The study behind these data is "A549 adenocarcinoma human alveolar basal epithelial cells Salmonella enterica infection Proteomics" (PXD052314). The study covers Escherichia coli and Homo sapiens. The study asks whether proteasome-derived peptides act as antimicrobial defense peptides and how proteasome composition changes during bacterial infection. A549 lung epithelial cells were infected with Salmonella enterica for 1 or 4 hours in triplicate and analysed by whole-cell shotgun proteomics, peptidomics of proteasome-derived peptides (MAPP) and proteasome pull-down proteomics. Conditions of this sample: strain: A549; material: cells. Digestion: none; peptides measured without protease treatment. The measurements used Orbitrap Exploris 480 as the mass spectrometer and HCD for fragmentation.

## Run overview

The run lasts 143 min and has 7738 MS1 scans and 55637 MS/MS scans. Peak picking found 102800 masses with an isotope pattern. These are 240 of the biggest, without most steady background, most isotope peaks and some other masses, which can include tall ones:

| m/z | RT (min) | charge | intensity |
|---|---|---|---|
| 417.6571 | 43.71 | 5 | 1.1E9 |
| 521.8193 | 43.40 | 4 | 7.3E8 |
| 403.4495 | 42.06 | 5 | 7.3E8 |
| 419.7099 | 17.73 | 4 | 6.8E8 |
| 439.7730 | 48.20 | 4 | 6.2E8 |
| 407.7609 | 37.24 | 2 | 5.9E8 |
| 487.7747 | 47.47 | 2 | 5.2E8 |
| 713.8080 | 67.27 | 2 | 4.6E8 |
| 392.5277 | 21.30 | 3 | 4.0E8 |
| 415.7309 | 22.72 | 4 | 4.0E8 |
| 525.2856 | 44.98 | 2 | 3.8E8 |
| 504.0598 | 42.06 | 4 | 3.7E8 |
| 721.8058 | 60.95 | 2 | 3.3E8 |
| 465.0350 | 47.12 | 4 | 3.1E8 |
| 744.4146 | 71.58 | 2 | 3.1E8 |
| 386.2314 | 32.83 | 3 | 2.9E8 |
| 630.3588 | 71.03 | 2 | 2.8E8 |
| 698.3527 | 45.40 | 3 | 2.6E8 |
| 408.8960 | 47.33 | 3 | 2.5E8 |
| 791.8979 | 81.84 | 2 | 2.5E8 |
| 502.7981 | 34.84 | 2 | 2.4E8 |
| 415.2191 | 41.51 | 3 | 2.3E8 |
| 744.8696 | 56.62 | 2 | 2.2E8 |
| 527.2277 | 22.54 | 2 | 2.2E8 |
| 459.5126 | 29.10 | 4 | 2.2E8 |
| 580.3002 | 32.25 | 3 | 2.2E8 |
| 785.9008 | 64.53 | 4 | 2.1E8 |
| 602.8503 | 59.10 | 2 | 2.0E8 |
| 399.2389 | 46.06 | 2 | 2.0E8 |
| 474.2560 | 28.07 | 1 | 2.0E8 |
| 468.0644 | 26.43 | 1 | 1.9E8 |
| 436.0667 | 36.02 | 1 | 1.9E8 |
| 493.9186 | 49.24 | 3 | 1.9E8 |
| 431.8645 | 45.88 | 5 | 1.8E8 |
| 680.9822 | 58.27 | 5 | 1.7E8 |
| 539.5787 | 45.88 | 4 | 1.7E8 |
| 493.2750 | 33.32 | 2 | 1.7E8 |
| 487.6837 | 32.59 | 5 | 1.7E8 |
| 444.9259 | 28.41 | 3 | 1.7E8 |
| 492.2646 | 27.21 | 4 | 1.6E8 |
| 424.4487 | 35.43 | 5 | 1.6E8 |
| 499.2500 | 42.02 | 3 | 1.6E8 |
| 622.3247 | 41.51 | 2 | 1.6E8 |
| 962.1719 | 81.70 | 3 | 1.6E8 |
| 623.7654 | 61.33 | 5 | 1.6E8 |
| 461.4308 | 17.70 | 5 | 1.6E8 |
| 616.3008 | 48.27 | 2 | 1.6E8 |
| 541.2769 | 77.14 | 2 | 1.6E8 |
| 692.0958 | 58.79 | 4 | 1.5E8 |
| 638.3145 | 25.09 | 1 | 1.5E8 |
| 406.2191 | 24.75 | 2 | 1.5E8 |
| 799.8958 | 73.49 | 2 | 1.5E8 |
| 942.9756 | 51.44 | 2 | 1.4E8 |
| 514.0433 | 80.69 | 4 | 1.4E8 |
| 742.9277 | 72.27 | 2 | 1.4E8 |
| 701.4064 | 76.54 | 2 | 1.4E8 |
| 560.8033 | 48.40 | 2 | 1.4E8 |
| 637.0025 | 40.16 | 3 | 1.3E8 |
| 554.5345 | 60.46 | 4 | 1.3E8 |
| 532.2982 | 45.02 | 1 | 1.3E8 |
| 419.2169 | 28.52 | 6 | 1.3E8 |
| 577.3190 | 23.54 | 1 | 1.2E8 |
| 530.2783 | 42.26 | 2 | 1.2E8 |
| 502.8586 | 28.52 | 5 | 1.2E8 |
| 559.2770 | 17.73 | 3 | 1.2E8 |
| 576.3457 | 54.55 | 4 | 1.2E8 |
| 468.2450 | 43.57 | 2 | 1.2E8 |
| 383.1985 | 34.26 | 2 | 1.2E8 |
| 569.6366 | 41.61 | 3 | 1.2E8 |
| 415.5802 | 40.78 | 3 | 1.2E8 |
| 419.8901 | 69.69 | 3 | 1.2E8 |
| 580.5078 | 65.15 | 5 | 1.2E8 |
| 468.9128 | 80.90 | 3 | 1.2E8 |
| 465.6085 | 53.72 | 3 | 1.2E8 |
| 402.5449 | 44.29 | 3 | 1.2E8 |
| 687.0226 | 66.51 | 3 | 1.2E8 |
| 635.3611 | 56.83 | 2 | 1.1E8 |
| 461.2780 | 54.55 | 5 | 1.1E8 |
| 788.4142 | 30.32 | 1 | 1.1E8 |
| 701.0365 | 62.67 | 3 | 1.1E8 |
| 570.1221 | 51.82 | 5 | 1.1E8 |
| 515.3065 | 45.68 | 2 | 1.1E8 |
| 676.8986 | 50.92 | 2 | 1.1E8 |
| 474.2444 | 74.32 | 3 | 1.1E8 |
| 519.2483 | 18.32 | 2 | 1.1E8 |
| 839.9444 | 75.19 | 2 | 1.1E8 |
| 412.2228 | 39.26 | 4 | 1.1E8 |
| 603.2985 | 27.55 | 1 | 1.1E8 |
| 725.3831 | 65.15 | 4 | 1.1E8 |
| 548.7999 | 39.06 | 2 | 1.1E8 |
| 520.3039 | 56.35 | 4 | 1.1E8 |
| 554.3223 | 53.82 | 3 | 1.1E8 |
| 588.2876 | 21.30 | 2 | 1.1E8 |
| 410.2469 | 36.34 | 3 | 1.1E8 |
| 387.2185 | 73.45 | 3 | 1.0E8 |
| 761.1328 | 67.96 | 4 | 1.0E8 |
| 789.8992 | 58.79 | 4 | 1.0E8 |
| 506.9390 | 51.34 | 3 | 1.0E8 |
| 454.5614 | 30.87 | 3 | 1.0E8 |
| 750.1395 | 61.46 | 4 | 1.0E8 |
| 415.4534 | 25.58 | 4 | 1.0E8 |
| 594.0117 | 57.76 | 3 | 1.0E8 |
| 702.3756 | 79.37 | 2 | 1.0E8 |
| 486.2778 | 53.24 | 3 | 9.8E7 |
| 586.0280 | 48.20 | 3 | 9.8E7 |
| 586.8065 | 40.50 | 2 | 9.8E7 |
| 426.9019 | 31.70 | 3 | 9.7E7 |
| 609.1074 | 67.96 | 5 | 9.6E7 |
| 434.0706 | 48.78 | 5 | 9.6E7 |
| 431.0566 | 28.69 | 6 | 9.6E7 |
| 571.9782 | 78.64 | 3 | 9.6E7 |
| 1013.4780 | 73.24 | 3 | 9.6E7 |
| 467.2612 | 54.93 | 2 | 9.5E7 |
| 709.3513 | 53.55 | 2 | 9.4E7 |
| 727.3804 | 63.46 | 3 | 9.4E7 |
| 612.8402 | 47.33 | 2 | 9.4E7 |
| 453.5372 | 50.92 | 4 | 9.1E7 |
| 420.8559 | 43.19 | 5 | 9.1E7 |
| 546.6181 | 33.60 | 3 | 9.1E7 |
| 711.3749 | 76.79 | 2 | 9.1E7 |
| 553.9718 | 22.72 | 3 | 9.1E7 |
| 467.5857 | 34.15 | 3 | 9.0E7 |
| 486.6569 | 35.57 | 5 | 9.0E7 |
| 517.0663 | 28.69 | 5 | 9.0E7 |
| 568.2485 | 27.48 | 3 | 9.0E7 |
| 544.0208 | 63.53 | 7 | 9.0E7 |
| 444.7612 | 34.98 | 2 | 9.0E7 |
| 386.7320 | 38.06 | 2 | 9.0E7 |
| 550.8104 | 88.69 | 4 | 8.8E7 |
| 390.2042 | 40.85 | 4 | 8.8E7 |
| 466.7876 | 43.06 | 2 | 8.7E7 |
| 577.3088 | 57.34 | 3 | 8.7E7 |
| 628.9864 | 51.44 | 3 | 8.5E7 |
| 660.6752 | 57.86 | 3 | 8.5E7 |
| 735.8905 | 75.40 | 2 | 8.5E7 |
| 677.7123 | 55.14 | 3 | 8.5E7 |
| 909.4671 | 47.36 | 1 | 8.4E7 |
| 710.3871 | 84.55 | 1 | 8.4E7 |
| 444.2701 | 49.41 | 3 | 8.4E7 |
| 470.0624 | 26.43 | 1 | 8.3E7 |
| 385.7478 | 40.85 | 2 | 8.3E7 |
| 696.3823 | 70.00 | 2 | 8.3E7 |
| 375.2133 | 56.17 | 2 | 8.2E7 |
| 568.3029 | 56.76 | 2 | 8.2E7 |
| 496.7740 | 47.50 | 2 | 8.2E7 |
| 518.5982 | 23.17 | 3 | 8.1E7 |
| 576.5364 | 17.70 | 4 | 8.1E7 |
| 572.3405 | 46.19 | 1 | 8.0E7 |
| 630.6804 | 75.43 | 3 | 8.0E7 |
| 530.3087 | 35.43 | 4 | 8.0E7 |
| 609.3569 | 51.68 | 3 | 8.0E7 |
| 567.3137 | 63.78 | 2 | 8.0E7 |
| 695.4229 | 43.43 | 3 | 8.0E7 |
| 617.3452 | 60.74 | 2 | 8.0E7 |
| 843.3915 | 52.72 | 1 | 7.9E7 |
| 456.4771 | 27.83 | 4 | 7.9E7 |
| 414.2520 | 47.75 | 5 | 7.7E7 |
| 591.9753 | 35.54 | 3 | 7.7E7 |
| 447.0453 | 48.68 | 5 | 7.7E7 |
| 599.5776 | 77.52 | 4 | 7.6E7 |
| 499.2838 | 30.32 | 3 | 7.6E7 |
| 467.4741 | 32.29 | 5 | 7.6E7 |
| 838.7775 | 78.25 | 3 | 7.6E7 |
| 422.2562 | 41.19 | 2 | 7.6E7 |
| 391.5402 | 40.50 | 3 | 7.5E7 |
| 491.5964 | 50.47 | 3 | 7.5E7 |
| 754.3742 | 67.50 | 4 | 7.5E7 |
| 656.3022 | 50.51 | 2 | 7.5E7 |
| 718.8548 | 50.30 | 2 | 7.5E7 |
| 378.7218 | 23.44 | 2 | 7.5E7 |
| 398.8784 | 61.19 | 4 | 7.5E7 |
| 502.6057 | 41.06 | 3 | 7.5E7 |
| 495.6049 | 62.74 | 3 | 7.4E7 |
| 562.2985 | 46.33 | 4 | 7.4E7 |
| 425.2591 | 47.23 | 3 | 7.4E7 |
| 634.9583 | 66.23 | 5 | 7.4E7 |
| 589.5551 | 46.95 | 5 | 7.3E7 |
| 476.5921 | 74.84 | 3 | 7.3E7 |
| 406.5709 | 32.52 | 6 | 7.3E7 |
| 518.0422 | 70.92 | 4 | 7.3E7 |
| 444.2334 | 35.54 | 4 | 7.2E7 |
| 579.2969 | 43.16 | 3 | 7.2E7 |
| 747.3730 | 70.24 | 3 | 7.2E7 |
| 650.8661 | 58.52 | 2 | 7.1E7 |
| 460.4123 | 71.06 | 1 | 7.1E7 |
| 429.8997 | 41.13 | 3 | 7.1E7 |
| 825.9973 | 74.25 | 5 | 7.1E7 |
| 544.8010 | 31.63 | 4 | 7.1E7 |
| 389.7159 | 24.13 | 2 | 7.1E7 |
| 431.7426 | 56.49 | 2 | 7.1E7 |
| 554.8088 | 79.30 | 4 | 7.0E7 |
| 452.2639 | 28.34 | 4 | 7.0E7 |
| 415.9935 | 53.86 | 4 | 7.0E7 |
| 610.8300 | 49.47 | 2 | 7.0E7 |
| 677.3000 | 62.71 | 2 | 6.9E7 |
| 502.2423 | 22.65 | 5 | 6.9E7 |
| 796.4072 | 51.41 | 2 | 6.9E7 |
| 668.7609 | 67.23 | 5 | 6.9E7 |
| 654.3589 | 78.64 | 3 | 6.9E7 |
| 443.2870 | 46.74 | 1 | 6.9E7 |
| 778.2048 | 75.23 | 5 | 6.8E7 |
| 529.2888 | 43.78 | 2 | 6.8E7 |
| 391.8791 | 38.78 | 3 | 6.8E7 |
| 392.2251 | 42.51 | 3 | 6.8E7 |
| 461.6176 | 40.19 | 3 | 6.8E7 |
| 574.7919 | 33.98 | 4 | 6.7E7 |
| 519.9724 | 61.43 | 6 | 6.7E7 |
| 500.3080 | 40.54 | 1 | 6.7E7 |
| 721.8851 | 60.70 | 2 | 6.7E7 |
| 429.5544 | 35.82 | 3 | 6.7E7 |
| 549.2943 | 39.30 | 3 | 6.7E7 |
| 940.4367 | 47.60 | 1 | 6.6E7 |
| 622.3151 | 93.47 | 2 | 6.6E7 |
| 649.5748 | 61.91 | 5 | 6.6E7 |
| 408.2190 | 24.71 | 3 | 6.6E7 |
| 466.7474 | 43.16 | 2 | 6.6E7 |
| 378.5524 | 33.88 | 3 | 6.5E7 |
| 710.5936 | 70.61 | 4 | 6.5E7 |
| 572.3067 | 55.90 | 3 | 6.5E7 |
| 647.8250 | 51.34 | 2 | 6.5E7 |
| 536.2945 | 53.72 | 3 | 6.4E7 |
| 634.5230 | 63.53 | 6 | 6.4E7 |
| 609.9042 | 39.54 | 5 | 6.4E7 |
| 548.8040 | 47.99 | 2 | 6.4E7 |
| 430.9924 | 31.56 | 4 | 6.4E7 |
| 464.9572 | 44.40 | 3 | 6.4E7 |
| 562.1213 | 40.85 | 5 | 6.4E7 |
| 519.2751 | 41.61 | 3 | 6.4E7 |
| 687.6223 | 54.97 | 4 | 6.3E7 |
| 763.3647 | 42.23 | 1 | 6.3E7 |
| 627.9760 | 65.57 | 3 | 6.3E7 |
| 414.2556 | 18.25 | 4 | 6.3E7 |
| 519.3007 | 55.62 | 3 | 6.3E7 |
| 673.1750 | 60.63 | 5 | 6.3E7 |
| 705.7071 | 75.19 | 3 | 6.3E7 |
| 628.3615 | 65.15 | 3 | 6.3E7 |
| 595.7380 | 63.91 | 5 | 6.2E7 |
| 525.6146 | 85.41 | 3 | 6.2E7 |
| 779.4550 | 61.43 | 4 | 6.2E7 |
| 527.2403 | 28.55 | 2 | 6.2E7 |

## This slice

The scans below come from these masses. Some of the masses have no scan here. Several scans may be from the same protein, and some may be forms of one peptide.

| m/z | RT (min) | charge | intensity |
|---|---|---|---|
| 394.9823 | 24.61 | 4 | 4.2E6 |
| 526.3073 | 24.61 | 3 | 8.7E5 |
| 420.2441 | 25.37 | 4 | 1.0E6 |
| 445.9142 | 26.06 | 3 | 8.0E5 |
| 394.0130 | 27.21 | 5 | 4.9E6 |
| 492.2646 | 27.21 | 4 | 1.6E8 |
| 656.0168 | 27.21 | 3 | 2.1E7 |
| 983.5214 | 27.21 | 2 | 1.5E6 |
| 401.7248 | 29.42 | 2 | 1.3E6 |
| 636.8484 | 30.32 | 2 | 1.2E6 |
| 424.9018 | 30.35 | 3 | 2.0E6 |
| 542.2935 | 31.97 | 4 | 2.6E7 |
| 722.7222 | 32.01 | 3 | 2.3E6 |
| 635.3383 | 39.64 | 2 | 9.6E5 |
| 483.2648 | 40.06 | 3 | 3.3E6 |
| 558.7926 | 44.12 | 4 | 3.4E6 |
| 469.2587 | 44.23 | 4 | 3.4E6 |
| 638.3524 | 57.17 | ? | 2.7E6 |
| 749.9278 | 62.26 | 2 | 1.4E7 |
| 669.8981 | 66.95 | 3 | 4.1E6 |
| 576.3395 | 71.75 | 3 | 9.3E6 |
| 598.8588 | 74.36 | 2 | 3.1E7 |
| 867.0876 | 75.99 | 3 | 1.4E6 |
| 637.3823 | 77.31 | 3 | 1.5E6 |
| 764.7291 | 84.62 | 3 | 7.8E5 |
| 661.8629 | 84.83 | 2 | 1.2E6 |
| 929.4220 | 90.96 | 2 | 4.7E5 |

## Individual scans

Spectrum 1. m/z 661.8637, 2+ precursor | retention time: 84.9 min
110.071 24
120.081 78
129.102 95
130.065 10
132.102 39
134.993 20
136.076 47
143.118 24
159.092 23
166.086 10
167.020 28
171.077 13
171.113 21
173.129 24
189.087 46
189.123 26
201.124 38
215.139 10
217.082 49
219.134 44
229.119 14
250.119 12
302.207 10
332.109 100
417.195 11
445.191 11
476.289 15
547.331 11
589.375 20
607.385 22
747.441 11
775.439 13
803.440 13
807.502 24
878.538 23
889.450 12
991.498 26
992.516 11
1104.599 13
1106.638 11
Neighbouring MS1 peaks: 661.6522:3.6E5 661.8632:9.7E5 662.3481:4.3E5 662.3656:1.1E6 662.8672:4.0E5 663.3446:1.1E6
Peak identities: 120.081 is immonium F, 132.102 is y1+, 189.087 is a2+, 201.124 is y2-H2O+, 217.082 is b2+, 219.134 is y2+, 229.119 is int. DL, 332.109 is b3+, 445.191 is b4+, 476.289 is int. SLKF, 589.375 is y5-H2O+, 607.385 is y5+, 807.502 is y7+, 878.538 is y8+, 991.498 is b9+, 1104.599 is b10+, 1106.638 is y10+
Call: SEDLASLKFLSL - 99%

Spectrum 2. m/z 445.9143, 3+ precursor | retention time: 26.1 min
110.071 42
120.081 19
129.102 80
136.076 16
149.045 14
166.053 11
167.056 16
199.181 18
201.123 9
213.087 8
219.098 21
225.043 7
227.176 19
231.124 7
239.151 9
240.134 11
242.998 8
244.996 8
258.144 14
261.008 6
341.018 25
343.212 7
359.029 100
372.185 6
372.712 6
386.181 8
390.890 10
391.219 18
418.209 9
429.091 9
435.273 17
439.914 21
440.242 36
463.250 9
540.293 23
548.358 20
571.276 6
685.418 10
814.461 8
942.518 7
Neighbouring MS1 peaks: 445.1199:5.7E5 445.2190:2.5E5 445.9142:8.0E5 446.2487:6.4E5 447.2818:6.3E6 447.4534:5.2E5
Peak identities: 110.071 is immonium H, 120.081 is b2-H2O++, 239.151 is b2-H2O+, 240.134 is b2-NH3+, 343.212 is y5++, 386.181 is b6-NH3++, 435.273 is y3+, 439.914 is parent-H2O+++, 440.242 is parent-NH3+++, 463.250 is y7-NH3++, 540.293 is y8++, 548.358 is y4+, 685.418 is y5+, 814.461 is y6+, 942.518 is y7+
Call: QKHQEHILRF - 99%

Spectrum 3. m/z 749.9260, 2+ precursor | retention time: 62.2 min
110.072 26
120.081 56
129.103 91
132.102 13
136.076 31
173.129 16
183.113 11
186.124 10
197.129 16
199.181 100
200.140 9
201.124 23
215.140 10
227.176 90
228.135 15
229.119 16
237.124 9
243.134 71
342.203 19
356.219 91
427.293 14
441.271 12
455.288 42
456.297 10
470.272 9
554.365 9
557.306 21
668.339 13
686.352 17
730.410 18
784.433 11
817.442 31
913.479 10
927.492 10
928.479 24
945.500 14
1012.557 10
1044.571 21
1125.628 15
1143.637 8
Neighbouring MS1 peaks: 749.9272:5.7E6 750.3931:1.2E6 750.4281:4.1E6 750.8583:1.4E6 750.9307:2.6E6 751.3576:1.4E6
Peak identities: 132.102 is y1+, 186.124 is int. GK, 199.181 is a2+, 200.140 is int. VQ-CO, 201.124 is int. EV-CO, 227.176 is b2+, 228.135 is int. VQ, 229.119 is int. EV, 243.134 is y2-H2O+, 342.203 is int. LEV, 356.219 is b3+, 427.293 is a4+, 441.271 is int. LEVV, 455.288 is b4+, 730.410 is y7+, 817.442 is y8+, 927.492 is y9-H2O+, 928.479 is y9-NH3+, 945.500 is y9+, 1044.571 is y10+, 1125.628 is b11+, 1143.637 is y11+
Call: LLEVVQSGGKNIEL - 99%

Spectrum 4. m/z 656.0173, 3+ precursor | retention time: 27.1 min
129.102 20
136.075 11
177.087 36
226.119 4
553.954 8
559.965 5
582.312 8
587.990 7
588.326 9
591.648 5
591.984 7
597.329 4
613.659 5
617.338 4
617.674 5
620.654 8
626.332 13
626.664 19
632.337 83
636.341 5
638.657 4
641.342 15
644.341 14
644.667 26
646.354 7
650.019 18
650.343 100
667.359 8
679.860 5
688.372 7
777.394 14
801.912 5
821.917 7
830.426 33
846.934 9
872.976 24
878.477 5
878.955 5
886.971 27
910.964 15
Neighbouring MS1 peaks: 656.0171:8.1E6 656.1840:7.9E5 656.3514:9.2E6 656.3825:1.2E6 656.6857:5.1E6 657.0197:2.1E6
Peak identities: 136.075 is immonium Y, 177.087 is y2+, 636.341 is y12-H2O++, 650.019 is parent-H2O+++, 650.343 is parent-NH3+++, 679.860 is b11-NH3++, 688.372 is b11++, 777.394 is y14++, 801.912 is b13-NH3++, 830.426 is b14-NH3++, 846.934 is y15-NH3++, 886.971 is b15-NH3++, 910.964 is y16-NH3++
Call: KQRYTQSNGRRPFGISA - 60%

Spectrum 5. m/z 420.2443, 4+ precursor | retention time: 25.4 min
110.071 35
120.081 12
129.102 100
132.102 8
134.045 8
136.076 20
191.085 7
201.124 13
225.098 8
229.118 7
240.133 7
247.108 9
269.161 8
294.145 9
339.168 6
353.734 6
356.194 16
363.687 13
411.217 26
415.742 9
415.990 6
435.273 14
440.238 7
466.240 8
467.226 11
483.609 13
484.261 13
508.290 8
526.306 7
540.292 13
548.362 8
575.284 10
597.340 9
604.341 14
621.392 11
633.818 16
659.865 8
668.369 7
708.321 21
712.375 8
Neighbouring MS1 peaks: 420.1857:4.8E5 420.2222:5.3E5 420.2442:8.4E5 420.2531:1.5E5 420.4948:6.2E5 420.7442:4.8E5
Compared with scan 2, the neutral mass is about 342.23 Da heavier. Shared peaks include scan 2's y3+, y4+ and y8++.
Peak identities: 110.071 is immonium H, 120.081 is immonium F, 415.742 is parent-H2O++++, 415.990 is parent-NH3++++, 435.273 is y3+, 483.609 is y11+++, 526.306 is y12+++, 540.292 is y8++, 548.362 is y4+, 604.341 is y9++, 668.369 is y10++
Call: TKIQKHQEHILRF - 99%

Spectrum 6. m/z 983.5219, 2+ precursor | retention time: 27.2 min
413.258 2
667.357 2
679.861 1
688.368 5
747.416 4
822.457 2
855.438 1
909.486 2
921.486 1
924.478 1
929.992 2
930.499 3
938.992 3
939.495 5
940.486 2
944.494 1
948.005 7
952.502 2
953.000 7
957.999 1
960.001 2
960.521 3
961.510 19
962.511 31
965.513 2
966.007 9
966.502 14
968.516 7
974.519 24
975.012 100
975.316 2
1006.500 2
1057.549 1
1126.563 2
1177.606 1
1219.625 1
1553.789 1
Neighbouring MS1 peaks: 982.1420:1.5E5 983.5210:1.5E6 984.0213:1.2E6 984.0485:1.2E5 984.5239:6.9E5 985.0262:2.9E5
Peak identities: 413.258 is b3+, 679.861 is b11-NH3++, 688.368 is b11++, 747.416 is y7+, 855.438 is y15++, 929.992 is b16-H2O++, 930.499 is b16-H2O++ isotope, 938.992 is b16++, 939.495 is b16++ isotope, 960.521 is y9+, 974.519 is parent-H2O++, 975.012 is parent-NH3++, 1006.500 is b8+, 1057.549 is y10-NH3+, 1219.625 is b10+, 1553.789 is y14+
Call: KQRYTQSNGRRPFGISA - 90%

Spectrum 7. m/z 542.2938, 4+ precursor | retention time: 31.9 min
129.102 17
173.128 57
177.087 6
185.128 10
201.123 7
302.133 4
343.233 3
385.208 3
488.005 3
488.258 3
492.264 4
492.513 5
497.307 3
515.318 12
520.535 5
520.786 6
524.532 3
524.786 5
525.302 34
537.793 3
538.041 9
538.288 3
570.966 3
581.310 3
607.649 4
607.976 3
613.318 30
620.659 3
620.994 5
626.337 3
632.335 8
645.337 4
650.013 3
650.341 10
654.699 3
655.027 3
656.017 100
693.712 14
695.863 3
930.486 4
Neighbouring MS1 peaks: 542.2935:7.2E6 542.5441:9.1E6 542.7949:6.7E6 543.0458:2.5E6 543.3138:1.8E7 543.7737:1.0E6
Peak identities: 173.128 is a2+, 177.087 is y2+, 201.123 is b2+, 492.264 is y17++++, 492.513 is y17++++ isotope, 520.535 is y18++++, 520.786 is y18++++ isotope, 537.793 is y10++, 538.041 is parent-NH3++++, 538.288 is parent-NH3++++ isotope, 581.310 is y11++, 613.318 is y16+++, 626.337 is b16+++, 645.337 is y12++, 656.017 is y17+++, 693.712 is y18+++, 695.863 is y13++, 930.486 is b16-NH3++
Call: SLKQRYTQSNGRRPFGISA - 99%

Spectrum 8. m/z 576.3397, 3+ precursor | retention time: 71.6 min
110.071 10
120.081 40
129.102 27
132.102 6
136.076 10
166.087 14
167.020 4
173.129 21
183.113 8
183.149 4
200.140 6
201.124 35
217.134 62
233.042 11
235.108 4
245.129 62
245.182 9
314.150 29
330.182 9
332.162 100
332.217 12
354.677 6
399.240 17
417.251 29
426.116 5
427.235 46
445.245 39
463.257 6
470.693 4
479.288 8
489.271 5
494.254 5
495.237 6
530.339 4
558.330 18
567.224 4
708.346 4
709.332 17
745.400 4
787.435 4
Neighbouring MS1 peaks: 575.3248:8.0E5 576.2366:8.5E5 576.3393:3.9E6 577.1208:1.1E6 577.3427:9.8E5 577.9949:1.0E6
Peak identities: no assignments
Call: no confident match

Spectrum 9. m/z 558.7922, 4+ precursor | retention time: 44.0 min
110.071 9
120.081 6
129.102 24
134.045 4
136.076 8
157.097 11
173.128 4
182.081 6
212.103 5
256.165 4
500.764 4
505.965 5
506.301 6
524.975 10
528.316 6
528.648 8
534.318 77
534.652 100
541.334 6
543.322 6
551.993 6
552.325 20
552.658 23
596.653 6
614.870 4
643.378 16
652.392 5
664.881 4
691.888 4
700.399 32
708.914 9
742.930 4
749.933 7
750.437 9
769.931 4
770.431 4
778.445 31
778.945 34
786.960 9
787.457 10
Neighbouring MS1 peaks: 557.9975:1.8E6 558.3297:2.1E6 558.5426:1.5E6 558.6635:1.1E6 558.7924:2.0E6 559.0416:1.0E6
Peak identities: no assignments
Call: not identified

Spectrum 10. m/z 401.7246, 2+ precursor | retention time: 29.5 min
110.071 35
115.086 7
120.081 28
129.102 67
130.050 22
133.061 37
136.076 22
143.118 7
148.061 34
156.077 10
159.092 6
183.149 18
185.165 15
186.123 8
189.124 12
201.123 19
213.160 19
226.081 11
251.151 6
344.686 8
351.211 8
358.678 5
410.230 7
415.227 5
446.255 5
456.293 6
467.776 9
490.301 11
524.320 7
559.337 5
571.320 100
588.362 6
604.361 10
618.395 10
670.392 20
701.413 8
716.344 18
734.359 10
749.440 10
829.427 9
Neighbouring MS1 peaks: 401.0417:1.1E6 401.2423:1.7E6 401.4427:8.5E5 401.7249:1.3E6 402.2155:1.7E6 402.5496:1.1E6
Peak identities: 133.061 is y1+, 186.123 is b2+, 571.320 is b6+, 670.392 is b7+
Call: KGINGTVN - 90%

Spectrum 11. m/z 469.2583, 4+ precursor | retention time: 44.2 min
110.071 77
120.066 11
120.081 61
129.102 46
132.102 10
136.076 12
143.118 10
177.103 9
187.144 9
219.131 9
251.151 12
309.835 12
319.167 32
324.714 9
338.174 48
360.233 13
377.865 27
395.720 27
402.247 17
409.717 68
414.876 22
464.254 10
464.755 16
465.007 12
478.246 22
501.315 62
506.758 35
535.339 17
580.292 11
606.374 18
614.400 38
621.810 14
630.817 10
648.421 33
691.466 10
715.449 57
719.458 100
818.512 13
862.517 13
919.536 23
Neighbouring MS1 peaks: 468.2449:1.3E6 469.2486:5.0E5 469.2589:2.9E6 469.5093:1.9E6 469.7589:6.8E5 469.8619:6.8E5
Peak identities: 110.071 is immonium H, 120.081 is immonium F, 132.102 is y1+, 136.076 is immonium Y, 319.167 is b8+++, 338.174 is b9+++, 402.247 is y3+, 409.717 is b7++, 464.755 is parent-H2O++++, 465.007 is parent-NH3++++, 478.246 is b8++, 501.315 is y4+, 506.758 is b9++, 580.292 is b10++, 614.400 is y5+, 621.810 is b11-H2O++, 630.817 is b11++, 715.449 is y6+, 862.517 is y7+, 919.536 is y8+
Call: RRSASPYHGFTIVNRL - 99%

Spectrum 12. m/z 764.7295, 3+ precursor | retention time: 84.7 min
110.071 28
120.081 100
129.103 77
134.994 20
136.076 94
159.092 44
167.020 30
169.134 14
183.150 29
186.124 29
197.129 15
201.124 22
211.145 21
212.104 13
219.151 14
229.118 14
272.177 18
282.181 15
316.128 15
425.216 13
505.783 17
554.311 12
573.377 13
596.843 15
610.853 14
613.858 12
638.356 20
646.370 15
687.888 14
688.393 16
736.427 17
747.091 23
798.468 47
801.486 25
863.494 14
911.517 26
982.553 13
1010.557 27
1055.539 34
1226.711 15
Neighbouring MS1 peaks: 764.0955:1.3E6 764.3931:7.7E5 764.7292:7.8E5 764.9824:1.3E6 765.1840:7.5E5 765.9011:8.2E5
Peak identities: 120.081 is immonium F, 573.377 is y5+, 613.858 is y12++, 801.486 is y7+, 1226.711 is y12+
Call: ATDSTFSLDQPGGTLDLTLIRA - 60%

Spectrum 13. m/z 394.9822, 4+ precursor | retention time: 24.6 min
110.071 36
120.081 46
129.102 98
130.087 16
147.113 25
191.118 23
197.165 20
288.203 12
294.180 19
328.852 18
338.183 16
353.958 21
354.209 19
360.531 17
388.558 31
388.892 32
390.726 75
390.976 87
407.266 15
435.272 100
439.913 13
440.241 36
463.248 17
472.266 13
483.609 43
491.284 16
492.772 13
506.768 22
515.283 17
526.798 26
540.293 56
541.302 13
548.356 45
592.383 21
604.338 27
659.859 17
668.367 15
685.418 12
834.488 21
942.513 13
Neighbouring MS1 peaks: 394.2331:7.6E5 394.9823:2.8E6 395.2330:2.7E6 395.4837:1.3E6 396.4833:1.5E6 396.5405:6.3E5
Relative to scan 5, this peptide measures about 101.05 Da lighter. The peaks in common include that scan's y3+, y4+, y8++, y9++, y10++ and y11+++.
Peak identities: 110.071 is immonium H, 120.081 is immonium F, 360.531 is y8+++, 390.726 is parent-NH3++++, 390.976 is parent-NH3++++ isotope, 435.272 is y3+, 463.248 is y7-NH3++, 483.609 is y11+++, 506.768 is b8-NH3++, 515.283 is b8++, 540.293 is y8++, 548.356 is y4+, 604.338 is y9++, 659.859 is y10-NH3++, 668.367 is y10++, 685.418 is y5+, 942.513 is y7+
Call: KIQKHQEHILRF - 99%

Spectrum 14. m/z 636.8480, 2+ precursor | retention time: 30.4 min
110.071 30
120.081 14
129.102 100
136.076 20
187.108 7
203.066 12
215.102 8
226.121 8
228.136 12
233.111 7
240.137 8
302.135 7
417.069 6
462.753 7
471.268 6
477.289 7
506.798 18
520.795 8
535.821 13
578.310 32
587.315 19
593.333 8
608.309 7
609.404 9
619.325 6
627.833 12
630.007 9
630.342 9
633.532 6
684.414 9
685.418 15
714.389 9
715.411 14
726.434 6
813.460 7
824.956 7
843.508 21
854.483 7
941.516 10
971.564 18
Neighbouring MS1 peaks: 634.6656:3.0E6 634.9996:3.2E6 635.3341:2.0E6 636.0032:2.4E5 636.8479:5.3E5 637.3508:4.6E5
Peak identities: 203.066 is b2+, 215.102 is y2-H2O+, 233.111 is y2+, 302.135 is b3+, 462.753 is b8-NH3++, 520.795 is b9++, 535.821 is y9++, 578.310 is b10++, 593.333 is y10++, 714.389 is b6+, 715.411 is y6+, 813.460 is b7+, 843.508 is y7+, 941.516 is b8+, 971.564 is y8+
Call: SDVQKRVQVDV - 99%

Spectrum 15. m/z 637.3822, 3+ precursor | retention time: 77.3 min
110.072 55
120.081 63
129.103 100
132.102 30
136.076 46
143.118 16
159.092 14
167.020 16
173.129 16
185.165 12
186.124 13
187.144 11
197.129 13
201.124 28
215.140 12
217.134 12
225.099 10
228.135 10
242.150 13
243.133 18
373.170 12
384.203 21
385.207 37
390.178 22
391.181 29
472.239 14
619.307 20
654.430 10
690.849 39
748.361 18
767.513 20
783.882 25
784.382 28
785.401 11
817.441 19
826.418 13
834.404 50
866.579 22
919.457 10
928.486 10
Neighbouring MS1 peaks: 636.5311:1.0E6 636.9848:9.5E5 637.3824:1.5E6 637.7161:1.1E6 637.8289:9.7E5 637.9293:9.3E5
Against scan 3, the neutral mass is about 411.29 Da heavier. The peaks in common include scan 3's y1+ and y8+. Shifted by that mass: that scan's b3+ to 767.513 (b7+ here), b4+ to 866.579 (b8+ here).
Peak identities: 132.102 is y1+, 185.165 is a2+, 243.133 is y2-H2O+, 767.513 is b7+, 817.441 is y8+, 866.579 is b8+, 928.486 is y9-NH3+
Call: VIKALLEVVQSGGKNIEL - 60%

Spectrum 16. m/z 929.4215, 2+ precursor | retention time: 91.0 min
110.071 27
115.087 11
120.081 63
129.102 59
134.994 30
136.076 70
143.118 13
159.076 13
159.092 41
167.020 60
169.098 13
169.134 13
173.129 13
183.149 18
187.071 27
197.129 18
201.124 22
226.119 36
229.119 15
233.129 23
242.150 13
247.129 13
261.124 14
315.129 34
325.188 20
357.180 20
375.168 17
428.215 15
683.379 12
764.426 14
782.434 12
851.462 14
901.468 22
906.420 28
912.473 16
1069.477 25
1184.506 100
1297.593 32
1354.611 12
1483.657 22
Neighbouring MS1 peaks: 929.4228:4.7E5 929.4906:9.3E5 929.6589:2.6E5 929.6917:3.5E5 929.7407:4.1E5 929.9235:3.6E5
Peak identities: 120.081 is immonium F, 136.076 is immonium Y, 229.119 is y2-H2O+, 247.129 is y2+, 315.129 is int. GEQ, 357.180 is y3-H2O+, 428.215 is int. IGEQ, 906.420 is b7+, 1069.477 is b8+, 1184.506 is b9+, 1297.593 is b10+, 1354.611 is b11+, 1483.657 is b12+
Call: [Acetyl]-MDFSRNLYDIGEQLD - 99%

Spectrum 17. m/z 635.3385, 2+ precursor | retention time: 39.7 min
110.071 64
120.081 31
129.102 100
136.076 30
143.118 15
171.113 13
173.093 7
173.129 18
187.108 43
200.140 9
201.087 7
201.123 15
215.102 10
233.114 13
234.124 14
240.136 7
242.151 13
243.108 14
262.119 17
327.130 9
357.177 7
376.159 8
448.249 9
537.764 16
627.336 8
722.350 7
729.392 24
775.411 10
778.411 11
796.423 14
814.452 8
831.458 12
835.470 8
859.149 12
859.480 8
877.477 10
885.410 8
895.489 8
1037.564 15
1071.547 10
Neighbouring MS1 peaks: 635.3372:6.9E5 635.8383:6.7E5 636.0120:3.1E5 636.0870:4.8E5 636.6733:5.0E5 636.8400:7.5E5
Peak identities: 173.093 is a2+, 201.087 is b2+, 215.102 is y2-H2O+, 233.114 is y2+, 357.177 is y4-H2O+, 448.249 is b8++, 778.411 is b7-H2O+, 796.423 is b7+, 877.477 is b8-H2O+, 895.489 is b8+, 1037.564 is b10+
Call: EAEKPLQVAAVD - 90%

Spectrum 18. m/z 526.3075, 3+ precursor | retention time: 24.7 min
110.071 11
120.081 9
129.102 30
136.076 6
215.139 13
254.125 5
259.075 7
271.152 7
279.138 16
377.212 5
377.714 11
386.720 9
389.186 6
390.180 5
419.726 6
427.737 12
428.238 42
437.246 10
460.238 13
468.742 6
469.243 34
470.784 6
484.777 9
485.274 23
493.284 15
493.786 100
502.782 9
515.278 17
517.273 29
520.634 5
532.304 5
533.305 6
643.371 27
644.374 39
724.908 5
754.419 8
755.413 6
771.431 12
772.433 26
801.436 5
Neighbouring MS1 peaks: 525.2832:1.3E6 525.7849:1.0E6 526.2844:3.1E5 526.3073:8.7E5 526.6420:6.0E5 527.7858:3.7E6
Peak identities: 110.071 is immonium H, 120.081 is immonium F, 515.278 is b8++, 520.634 is parent-NH3+++, 724.908 is y11++
Call: KIQKHQEHILRF - 60%

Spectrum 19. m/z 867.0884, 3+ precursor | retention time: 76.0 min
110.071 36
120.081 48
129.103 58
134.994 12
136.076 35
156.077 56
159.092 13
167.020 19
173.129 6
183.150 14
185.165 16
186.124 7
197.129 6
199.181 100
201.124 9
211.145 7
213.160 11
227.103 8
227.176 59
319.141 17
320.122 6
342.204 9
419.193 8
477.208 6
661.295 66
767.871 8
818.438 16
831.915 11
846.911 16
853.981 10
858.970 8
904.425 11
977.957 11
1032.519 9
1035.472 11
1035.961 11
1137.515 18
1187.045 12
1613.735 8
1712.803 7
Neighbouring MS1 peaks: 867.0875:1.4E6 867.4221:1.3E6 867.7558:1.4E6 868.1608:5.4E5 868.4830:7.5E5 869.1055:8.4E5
Peak identities: 110.071 is immonium H, 120.081 is immonium F, 136.076 is immonium Y, 156.077 is y1+, 185.165 is int. IV-CO, 199.181 is a2+, 213.160 is int. IV, 227.176 is b2+, 319.141 is y2+, 419.193 is int. VGFD, 477.208 is y4+, 661.295 is y6+, 767.871 is y13++, 846.911 is y15++, 904.425 is y16++, 977.957 is y17++, 1035.472 is y18++, 1137.515 is y20++, 1187.045 is y21++
Call: LIVGFDFDGTPRLYQTDPSGTYH - 99%

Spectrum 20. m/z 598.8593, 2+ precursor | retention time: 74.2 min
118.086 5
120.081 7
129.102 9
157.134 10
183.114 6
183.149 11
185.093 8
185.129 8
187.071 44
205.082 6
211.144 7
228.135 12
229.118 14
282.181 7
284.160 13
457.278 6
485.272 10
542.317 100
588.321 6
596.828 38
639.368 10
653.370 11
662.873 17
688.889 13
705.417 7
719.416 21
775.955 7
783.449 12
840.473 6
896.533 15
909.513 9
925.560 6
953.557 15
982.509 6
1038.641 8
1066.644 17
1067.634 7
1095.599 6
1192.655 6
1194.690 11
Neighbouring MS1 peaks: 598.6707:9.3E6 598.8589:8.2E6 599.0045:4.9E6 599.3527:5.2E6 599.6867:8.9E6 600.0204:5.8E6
Peak identities: no assignments
Call: none found

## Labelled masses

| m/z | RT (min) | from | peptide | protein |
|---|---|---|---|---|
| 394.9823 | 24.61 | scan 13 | KIQKHQEHILRF | TRIM28 |
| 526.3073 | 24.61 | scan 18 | KIQKHQEHILRF (uncertain) | TRIM28, if the peptide is right |
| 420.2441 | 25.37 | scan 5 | TKIQKHQEHILRF | TRIM28 |
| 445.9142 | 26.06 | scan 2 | QKHQEHILRF | TRIM28 |
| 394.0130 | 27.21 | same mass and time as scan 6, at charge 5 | KQRYTQSNGRRPFGISA | PSMA7 |
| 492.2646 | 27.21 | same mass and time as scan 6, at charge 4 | KQRYTQSNGRRPFGISA | PSMA7 |
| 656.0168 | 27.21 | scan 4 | KQRYTQSNGRRPFGISA (uncertain) | PSMA7, if the peptide is right |
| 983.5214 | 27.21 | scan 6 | KQRYTQSNGRRPFGISA | PSMA7 |
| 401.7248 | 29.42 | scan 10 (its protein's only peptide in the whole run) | KGINGTVN | LMOD2 (rests on one peptide) |
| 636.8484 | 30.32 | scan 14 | SDVQKRVQVDV | TRIM28 |
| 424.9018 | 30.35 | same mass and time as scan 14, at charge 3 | SDVQKRVQVDV | TRIM28 |
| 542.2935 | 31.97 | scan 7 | SLKQRYTQSNGRRPFGISA | PSMA7 |
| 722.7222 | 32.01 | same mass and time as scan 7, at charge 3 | SLKQRYTQSNGRRPFGISA | PSMA7 |
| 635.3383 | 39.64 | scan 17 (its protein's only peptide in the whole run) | EAEKPLQVAAVD | MYD88 (rests on one peptide) |
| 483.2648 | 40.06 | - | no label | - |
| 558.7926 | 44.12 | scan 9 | no label | - |
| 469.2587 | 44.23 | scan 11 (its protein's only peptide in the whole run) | RRSASPYHGFTIVNRL | DCP1A (rests on one peptide) |
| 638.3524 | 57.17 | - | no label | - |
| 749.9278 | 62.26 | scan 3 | LLEVVQSGGKNIEL | PSMA7 (or a close relative) |
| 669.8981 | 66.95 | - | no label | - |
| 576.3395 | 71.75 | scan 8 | no label | - |
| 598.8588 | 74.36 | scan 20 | no label | - |
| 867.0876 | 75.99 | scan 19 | LIVGFDFDGTPRLYQTDPSGTYH | PSMA7 |
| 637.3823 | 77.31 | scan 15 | VIKALLEVVQSGGKNIEL (uncertain) | PSMA7, if the peptide is right |
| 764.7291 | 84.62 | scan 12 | ATDSTFSLDQPGGTLDLTLIRA (uncertain) | TRIM28, if the peptide is right |
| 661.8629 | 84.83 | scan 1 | SEDLASLKFLSL | CASP8 |
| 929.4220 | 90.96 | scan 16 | [Acetyl]-MDFSRNLYDIGEQLD | CASP8 |

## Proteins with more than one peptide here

- Scans 1 and 16: 2 peptides of Caspase-8 (CASP8, Q14790). These scans cover residues 1-27 of its 479 residues.
- Scans 2, 5, 13 and 14: 4 peptides of Transcription intermediary factor 1-beta (TRIM28, Q13263). These scans cover residues 285-295 and 336-348 of its 835 residues. Scans 12 and 18 may belong here too.
- Scans 3, 6, 7 and 19: 4 peptides of Proteasome subunit alpha type-7 (PSMA7, O14818). These scans cover residues 113-154 and 195-208 of its 248 residues. 1 of the peptides could also come from a close relative. Scans 4 and 15 may belong here too.